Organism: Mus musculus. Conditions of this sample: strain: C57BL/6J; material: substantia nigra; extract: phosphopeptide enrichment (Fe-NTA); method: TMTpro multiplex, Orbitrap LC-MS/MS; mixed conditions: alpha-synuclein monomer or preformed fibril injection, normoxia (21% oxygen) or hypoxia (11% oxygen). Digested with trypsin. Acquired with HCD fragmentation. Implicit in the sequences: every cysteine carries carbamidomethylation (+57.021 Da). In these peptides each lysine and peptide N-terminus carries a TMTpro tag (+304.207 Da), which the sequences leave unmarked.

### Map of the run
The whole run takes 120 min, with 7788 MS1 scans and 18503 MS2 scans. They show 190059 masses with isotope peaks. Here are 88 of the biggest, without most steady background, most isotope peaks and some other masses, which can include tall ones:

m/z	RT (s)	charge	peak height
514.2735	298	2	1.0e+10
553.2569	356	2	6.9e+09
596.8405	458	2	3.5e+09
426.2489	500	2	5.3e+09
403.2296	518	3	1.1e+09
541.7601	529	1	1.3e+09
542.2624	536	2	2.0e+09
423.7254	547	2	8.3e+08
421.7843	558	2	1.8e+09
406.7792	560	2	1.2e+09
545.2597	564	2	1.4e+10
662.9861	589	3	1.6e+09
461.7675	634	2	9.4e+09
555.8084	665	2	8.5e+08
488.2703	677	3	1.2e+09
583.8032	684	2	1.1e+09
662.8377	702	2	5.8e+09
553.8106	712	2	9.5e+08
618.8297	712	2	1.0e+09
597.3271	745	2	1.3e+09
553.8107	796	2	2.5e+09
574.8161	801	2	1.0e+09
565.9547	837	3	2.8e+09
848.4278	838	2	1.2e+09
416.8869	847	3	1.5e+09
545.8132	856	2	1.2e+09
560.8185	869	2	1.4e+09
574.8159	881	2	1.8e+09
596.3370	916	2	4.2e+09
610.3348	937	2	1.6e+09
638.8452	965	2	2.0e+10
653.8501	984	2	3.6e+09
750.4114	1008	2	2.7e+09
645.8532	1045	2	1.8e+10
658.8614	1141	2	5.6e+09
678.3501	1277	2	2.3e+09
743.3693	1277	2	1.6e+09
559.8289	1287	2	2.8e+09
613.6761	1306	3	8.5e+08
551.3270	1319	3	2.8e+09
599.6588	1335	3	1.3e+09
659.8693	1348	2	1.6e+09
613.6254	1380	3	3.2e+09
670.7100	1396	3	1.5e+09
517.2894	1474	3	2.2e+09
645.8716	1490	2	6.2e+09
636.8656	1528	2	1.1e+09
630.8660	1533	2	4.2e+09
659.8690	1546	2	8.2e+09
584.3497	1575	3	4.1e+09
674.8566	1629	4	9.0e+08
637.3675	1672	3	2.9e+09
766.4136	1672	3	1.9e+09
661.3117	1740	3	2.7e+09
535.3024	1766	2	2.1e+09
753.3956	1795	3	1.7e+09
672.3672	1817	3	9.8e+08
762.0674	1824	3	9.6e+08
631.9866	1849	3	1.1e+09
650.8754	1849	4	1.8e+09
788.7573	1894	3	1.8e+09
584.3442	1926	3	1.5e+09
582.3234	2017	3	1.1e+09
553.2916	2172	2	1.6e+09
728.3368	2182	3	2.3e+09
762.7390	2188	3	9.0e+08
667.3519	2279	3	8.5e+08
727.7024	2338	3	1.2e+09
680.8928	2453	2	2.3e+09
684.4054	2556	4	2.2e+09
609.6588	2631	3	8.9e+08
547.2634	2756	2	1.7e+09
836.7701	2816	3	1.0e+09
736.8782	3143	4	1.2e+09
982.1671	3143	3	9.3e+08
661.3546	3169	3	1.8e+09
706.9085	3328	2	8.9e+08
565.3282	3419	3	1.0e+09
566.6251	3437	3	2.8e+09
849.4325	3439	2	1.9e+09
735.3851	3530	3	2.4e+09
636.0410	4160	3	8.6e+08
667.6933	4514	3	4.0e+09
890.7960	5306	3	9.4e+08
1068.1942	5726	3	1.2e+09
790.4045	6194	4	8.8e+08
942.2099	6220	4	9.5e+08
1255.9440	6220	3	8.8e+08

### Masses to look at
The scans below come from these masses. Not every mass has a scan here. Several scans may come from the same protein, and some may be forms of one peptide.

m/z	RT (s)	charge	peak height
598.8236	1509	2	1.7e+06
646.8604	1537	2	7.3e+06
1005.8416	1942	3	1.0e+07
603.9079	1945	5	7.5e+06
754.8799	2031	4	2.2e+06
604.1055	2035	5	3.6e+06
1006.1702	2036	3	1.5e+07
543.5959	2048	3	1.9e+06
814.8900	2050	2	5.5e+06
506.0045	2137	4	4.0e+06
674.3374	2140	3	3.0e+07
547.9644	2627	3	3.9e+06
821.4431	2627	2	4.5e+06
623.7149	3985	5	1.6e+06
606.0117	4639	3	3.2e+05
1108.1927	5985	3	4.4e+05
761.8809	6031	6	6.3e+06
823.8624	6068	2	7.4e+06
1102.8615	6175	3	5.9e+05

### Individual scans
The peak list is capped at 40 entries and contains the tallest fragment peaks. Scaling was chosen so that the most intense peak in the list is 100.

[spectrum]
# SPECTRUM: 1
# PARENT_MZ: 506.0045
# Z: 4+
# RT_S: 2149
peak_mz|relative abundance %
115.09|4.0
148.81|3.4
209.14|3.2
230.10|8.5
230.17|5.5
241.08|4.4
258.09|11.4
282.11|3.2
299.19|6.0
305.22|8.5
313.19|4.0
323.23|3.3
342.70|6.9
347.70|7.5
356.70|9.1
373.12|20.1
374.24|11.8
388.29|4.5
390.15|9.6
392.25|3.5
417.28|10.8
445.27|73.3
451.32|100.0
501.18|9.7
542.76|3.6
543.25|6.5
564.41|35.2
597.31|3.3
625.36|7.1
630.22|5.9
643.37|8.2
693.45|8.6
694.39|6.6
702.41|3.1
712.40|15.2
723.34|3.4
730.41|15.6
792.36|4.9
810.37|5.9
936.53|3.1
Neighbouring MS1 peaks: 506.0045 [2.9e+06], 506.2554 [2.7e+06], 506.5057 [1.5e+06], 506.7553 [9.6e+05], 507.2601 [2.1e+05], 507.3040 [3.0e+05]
Marked peaks: 451.32 y1; 564.41 y2; 693.45 y3; 936.53 y5; 597.31 y7^2; 543.25 b2; 445.27 b2-98; 643.37 b4-98; 723.34 b4-18; 730.41 b5-98; 810.37 b5-18; 230.10 int(PC-28); 258.09 int(PC); 373.12 int(PCD); 501.18 int(PCDQ); 630.22 int(PCDQE); 305.22 intact tag
Likeliest peptide: S(ph)APTSPCDQELK
Confidence: 0.95
Could also be: none found
Protein: Protein kinase C epsilon type (Prkce, P16054)

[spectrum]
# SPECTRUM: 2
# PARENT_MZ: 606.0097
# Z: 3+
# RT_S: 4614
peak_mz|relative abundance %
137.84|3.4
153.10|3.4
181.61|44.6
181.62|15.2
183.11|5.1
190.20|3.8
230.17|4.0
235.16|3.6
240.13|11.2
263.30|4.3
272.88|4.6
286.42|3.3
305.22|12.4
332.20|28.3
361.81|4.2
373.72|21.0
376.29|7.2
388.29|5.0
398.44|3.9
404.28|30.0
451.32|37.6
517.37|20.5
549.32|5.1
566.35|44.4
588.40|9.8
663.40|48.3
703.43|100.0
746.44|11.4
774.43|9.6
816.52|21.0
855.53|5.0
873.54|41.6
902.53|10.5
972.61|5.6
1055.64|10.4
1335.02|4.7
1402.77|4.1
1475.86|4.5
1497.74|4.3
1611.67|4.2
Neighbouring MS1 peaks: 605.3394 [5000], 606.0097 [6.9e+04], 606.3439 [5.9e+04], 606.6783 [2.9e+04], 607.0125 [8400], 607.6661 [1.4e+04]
Marked peaks: 451.32 y1; 566.35 y2; 663.40 y3; 332.20 y3^2; 404.28 b1; 517.37 b2; 588.40 b3; 703.43 b4; 816.52 b5; 873.54 b6; 972.61 b7; 549.32 y2-17; 746.44 y4-98; 373.72 y4-98^2; 902.53 y6-98; 855.53 b6-18; 1055.64 b8-98; 376.29 a1; 305.22 intact tag
Likeliest peptide: VLADLGVT(ph)PDK
Confidence: 0.99
Could also be: none found
Protein: Protein kinase C epsilon type (Prkce, P16054)

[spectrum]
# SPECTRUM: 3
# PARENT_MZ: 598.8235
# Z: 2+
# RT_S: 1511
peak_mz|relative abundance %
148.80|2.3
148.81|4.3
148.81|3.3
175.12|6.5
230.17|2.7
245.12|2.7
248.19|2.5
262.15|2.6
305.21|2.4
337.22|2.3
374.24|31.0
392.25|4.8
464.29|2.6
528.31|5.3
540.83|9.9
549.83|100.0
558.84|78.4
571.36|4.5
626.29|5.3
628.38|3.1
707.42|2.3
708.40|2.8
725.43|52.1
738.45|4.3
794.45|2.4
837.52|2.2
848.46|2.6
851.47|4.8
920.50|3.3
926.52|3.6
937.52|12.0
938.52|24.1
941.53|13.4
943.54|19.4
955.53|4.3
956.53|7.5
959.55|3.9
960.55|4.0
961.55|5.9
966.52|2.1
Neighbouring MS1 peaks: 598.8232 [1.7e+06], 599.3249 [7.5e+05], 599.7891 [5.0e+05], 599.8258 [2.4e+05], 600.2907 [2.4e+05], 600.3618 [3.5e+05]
Marked peaks: 175.12 y1; 262.15 y2; 571.36 y5; 628.38 y6; 725.43 y7; 626.29 b3; 245.12 y2-17; 707.42 y7-18; 708.40 y7-17; 528.31 b3-98; 738.45 b5-98; 837.52 b6-98; 549.83 p-98^2; 464.29 int(PGPIV); 305.21 intact tag
Likeliest peptide: S(ph)PGPIVSR
Confidence: 0.99
Could also be: none found
Protein: Zinc finger C3HC-type protein 1 (Zc3hc1, Q80YV2)

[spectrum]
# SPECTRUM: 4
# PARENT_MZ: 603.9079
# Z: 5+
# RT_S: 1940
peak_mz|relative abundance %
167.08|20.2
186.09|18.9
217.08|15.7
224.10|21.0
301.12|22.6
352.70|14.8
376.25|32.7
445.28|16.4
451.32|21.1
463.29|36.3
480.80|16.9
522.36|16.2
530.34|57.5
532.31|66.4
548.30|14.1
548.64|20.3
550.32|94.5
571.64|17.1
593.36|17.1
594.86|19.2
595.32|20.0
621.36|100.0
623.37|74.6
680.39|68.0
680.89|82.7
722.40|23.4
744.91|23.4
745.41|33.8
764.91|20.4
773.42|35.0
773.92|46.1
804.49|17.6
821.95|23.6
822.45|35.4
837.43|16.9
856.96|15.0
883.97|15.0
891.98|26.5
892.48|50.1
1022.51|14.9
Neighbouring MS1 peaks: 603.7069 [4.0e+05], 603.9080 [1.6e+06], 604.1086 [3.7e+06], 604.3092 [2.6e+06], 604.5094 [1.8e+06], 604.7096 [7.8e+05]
Marked peaks: 451.32 y1; 522.36 y2; 804.49 y5; 480.80 y6^2; 530.34 y7^2; 594.86 y8^2; 623.37 y9^2; 680.39 y10^2; 744.91 y11^2; 773.42 y12^2; 821.95 y13^2; 548.30 y13^3; 376.25 b1; 463.29 b2; 550.32 b3; 621.36 b4; 722.40 b5; 837.43 b6; 1022.51 b8; 764.91 y12-17^2; 891.98 y15-98^2; 445.28 b2-18; 532.31 b3-18; 593.36 a4; 186.09 int(GQ); 217.08 int(TD); 301.12 int(DGQ); 548.64 y13^3+i; 680.89 y10^2+i; 745.41 y11^2+i; 773.92 y12^2+i; 822.45 y13^2+i; 892.48 y15-98^2+i
Likeliest peptide: ASSATDGQLAS(ph)PGENGEVRPGQAK
Confidence: 0.99
Could also be: none found
Protein: Protein kinase C epsilon type (Prkce, P16054)

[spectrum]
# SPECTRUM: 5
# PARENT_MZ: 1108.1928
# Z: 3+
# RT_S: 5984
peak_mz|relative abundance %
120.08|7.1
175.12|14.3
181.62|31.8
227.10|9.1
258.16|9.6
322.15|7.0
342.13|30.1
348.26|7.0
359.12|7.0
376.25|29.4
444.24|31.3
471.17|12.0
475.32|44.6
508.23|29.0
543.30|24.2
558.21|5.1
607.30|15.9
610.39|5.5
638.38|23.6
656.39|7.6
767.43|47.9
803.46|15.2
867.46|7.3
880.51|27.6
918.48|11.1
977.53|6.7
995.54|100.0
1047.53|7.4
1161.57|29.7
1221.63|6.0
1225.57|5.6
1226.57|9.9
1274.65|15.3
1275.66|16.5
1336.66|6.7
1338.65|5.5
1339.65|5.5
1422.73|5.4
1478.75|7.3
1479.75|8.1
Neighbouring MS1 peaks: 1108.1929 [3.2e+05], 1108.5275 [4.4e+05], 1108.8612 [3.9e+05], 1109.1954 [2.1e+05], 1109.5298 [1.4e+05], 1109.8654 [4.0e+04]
Marked peaks: 175.12 y1; 322.15 y2; 508.23 y3; 607.30 y4; 867.46 y6; 1225.57 y9; 1338.65 y10; 376.25 b1; 475.32 b2; 638.38 b3; 767.43 b4; 880.51 b5; 995.54 b6; 1221.63 b8; 1336.66 b9; 258.16 y2-64; 444.24 y3-64; 543.30 y4-64; 656.39 y5-64; 803.46 y6-64; 918.48 y7-64; 1047.53 y8-64; 1161.57 y9-64; 1274.65 y10-64; 1478.75 y12-64; 977.53 b6-18; 348.26 a1; 610.39 a3; 227.10 int(PE); 342.13 int(DPE); 359.12 int(NED); 471.17 int(PEDE); 558.21 int(PEDES); 120.08 immonium F; 1275.66 y10-64+i; 1339.65 y10+i; 1479.75 y12-64+i
Likeliest peptide: AVYELDPEDESNNGFINEDFIVWM(ox)R
Confidence: 0.99
Could also be: none found
Protein: Cell cycle control protein 50A (Tmem30a, Q8VEK0)

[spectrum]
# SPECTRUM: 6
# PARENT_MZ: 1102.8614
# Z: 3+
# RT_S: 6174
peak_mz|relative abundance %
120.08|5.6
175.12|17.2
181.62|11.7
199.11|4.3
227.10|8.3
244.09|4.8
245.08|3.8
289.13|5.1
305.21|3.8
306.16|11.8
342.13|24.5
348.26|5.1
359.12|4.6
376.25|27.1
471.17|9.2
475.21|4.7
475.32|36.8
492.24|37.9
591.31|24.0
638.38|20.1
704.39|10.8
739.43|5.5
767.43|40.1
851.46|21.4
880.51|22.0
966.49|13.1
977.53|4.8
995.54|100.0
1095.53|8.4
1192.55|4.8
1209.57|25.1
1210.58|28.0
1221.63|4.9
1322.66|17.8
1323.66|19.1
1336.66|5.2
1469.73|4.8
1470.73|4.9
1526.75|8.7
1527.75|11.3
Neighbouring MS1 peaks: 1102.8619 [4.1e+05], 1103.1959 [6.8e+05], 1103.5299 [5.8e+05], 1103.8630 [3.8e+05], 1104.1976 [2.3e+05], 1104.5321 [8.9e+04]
Relative to scan 5, the neutral mass is about 15.99 Da lighter. The peaks in common include scan 5's b2, b3, b4, b5, b6, b8, b9 and y1. Moved by the same mass: scan 5's y2 to 306.16, y3 to 492.24, y4 to 591.31, y6 to 851.46, y9 to 1209.57.
Marked peaks: 175.12 y1; 306.16 y2; 492.24 y3; 591.31 y4; 704.39 y5; 851.46 y6; 966.49 y7; 1095.53 y8; 1209.57 y9; 1322.66 y10; 1469.73 y11; 1526.75 y12; 376.25 b1; 475.32 b2; 638.38 b3; 767.43 b4; 880.51 b5; 995.54 b6; 1221.63 b8; 1336.66 b9; 289.13 y2-17; 475.21 y3-17; 1192.55 y9-17; 977.53 b6-18; 348.26 a1; 739.43 a4; 199.11 int(PE-28); 227.10 int(PE); 244.09 int(NE); 245.08 int(ED); 342.13 int(DPE); 359.12 int(NED); 471.17 int(PEDE); 120.08 immonium F; 305.21 intact tag; 1210.58 y9+i; 1323.66 y10+i; 1470.73 y11+i; 1527.75 y12+i
Likeliest peptide: AVYELDPEDESNNGFINEDFIVWMR
Confidence: 0.99
Could also be: none found
Protein: Cell cycle control protein 50A (Tmem30a, Q8VEK0)

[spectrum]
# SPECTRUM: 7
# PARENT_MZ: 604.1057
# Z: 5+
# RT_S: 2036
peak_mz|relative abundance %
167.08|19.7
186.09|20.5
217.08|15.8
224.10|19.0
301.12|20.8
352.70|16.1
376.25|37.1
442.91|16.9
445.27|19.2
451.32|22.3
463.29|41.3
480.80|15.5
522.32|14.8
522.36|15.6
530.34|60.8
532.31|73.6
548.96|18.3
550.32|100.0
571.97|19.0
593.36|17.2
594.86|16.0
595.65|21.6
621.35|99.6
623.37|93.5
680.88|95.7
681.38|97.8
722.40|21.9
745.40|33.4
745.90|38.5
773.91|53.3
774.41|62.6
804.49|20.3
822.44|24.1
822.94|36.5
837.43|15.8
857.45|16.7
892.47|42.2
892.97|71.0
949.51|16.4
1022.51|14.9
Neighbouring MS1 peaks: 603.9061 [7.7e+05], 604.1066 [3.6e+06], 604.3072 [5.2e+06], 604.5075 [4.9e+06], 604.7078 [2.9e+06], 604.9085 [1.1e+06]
Compared with scan 4, this peptide measures about 0.99 Da heavier. Recurring here: that scan's b8, y1, y2, y5, y6^2, y7^2, y8^2 and y9^2. Shifted by that mass, divided by the ion's charge: scan 4's y10^2 to 680.88, y11^2 to 745.40, y12^2 to 773.91, y13^2 to 822.44.
Marked peaks: 451.32 y1; 522.36 y2; 804.49 y5; 480.80 y6^2; 530.34 y7^2; 594.86 y8^2; 623.37 y9^2; 680.88 y10^2; 745.40 y11^2; 773.91 y12^2; 822.44 y13^2; 376.25 b1; 463.29 b2; 550.32 b3; 621.35 b4; 722.40 b5; 837.43 b6; 1022.51 b8; 892.47 y15-98^2; 445.27 b2-18; 532.31 b3-18; 522.32 a3; 593.36 a4; 186.09 int(GQ); 217.08 int(TD); 301.12 int(DGQ); 681.38 y10^2+i; 745.90 y11^2+i; 774.41 y12^2+i; 822.94 y13^2+i; 892.97 y15-98^2+i
Likeliest peptide: ASSATDGQLAS(ph)PGEN(deam)GEVRPGQAK
Confidence: 0.90
Could also be: none found
Protein: Protein kinase C epsilon type (Prkce, P16054)

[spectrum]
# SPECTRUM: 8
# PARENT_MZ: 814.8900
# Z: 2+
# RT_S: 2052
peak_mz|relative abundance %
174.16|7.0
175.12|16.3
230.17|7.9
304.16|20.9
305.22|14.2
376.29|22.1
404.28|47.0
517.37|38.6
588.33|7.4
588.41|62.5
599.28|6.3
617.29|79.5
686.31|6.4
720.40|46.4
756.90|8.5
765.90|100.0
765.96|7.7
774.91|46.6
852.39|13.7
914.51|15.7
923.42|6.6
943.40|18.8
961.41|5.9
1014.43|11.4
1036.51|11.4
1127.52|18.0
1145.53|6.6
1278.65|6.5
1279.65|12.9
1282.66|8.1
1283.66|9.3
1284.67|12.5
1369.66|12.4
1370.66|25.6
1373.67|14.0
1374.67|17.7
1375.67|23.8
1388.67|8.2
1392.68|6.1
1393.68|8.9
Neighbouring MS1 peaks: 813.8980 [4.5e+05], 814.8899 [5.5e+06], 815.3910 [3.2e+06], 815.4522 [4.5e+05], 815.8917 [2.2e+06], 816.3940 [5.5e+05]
Marked peaks: 175.12 y1; 304.16 y2; 617.29 y5; 404.28 b1; 517.37 b2; 588.41 b3; 599.28 y5-18; 686.31 y6-98; 943.40 y8-98; 1014.43 y9-98; 1127.52 y10-98; 914.51 b6-98; 376.29 a1; 765.90 p-98^2; 305.22 intact tag
Likeliest peptide: VLAPCS(ph)PSEER
Confidence: 0.99
Could also be: none found
Protein: Kinase (Itpkb, B2RXC2)

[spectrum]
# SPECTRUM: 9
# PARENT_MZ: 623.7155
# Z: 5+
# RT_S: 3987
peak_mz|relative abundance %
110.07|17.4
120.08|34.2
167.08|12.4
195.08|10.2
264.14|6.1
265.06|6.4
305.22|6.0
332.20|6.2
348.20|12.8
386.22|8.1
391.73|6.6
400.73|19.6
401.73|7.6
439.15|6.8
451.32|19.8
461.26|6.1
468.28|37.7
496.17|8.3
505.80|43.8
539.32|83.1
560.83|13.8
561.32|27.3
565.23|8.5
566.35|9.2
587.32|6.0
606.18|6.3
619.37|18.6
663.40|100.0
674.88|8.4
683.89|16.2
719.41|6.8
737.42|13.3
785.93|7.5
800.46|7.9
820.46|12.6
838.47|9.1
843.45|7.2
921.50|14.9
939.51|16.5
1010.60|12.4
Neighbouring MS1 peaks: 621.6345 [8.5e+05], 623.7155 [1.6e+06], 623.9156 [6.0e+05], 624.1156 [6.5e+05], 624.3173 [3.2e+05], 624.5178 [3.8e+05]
Marked peaks: 451.32 y1; 566.35 y2; 663.40 y3; 332.20 y3^2; 800.46 y4; 400.73 y4^2; 1010.60 y6; 505.80 y6^2; 619.37 y8^2; 683.89 y9^2; 785.93 y11^2; 843.45 y12^2; 468.28 b1; 539.32 b2; 737.42 b4; 838.47 b5; 939.51 b6; 391.73 y4-18^2; 560.83 y7-18^2; 561.32 y7-17^2; 674.88 y9-18^2; 719.41 b4-18; 820.46 b5-18; 921.50 b6-18; 265.06 int(PS(ph)); 348.20 int(PLH); 606.18 int(PS(ph)PED); 110.07 immonium H; 120.08 immonium F; 305.22 intact tag
Likeliest peptide: YAPTTTPS(ph)PEDGFEVQPLHPDK
Confidence: 0.90
Could also be: YAPTTT(ph)PSPEDGFEVQPLHPDK [0.10]
Protein: Sodium- and chloride-dependent glycine transporter 1 (Slc6a9, P28571)

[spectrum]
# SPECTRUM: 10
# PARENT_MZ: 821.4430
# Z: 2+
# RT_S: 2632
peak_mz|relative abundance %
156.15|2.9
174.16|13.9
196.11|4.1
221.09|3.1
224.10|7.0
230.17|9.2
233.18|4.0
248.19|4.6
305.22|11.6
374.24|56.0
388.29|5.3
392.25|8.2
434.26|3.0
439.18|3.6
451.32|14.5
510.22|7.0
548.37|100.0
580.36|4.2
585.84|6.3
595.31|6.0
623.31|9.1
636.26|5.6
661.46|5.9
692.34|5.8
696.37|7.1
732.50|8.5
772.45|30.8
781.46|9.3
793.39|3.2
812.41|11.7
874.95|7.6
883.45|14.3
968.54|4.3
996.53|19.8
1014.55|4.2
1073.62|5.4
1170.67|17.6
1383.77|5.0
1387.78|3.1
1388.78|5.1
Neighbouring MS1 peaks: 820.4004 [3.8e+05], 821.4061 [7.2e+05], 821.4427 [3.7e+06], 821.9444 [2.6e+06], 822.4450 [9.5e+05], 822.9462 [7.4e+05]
Marked peaks: 451.32 y1; 548.37 y2; 661.46 y3; 732.50 y4; 1073.62 y7; 1170.67 y8; 585.84 y8^2; 812.41 b5-98; 883.45 b6-98; 996.53 b7-98; 772.45 p-98^2; 439.18 int(PPED); 510.22 int(PPEDA); 623.31 int(PPEDAI); 305.22 intact tag
Likeliest peptide: S(ph)PPEDAIPK
Confidence: 0.99
Could also be: none found
Protein: Regulator of chromosome condensation (Rcc1, Q8VE37)

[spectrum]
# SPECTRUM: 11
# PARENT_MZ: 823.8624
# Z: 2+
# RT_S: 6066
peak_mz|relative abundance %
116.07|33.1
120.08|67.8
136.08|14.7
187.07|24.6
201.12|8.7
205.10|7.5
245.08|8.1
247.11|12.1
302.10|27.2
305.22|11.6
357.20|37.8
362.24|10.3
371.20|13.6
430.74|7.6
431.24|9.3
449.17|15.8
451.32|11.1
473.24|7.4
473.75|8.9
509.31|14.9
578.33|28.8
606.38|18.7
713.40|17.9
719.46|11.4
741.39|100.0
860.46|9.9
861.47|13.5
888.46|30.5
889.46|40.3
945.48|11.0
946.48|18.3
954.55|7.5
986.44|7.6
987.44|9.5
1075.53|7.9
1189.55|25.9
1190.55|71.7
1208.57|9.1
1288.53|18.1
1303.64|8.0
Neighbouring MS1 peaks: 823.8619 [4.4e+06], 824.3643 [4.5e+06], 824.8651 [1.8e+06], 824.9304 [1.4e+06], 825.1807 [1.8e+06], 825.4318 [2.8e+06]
Marked peaks: 116.07 y1; 247.11 y2; 362.24 b1; 509.31 b2; 986.44 b5; 578.33 b3-98; 741.39 b4-98; 888.46 b5-98; 945.48 b6-98; 1189.55 b8-98; 187.07 int(GE); 205.10 int(FG); 245.08 int(ED); 302.10 int(GED); 449.17 int(FGED); 120.08 immonium F; 136.08 immonium Y; 305.22 intact tag; 987.44 b5+i
Likeliest peptide: GFS(ph)YFGEDLMP
Confidence: 0.99
Could also be: none found
Protein: Protein kinase C epsilon type (Prkce, P16054)

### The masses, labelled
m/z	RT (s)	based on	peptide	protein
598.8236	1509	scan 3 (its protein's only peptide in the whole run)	S(ph)PGPIVSR	Zc3hc1 (rests on one peptide)
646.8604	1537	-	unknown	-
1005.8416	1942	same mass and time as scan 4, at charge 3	ASSATDGQLAS(ph)PGENGEVRPGQAK	Prkce
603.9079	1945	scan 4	ASSATDGQLAS(ph)PGENGEVRPGQAK	Prkce
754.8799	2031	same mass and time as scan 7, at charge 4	ASSATDGQLAS(ph)PGEN(deam)GEVRPGQAK	Prkce
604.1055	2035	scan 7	ASSATDGQLAS(ph)PGEN(deam)GEVRPGQAK	Prkce
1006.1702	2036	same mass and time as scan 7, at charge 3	ASSATDGQLAS(ph)PGEN(deam)GEVRPGQAK	Prkce
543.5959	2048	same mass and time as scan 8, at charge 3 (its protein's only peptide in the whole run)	VLAPCS(ph)PSEER	Itpkb (rests on one peptide)
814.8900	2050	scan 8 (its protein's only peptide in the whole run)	VLAPCS(ph)PSEER	Itpkb (rests on one peptide)
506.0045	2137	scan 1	S(ph)APTSPCDQELK	Prkce
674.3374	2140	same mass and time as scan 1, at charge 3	S(ph)APTSPCDQELK	Prkce
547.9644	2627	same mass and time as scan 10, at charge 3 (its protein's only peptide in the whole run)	S(ph)PPEDAIPK	Rcc1 (rests on one peptide)
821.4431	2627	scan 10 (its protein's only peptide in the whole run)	S(ph)PPEDAIPK	Rcc1 (rests on one peptide)
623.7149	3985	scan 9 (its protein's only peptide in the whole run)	YAPTTTPS(ph)PEDGFEVQPLHPDK (site uncertain)	Slc6a9 (rests on one peptide)
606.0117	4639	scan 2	VLADLGVT(ph)PDK	Prkce
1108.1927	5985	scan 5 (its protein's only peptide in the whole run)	AVYELDPEDESNNGFINEDFIVWM(ox)R	Tmem30a (rests on one peptide)
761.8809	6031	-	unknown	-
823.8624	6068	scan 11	GFS(ph)YFGEDLMP	Prkce
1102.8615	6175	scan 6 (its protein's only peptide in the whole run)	AVYELDPEDESNNGFINEDFIVWMR	Tmem30a (rests on one peptide)

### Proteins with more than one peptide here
- Scans 1, 2, 4, 7 and 11: 4 peptides of Protein kinase C epsilon type (Prkce, P16054). These scans cover residues 302-312, 346-357, 378-401 and 727-737 of its 737 residues.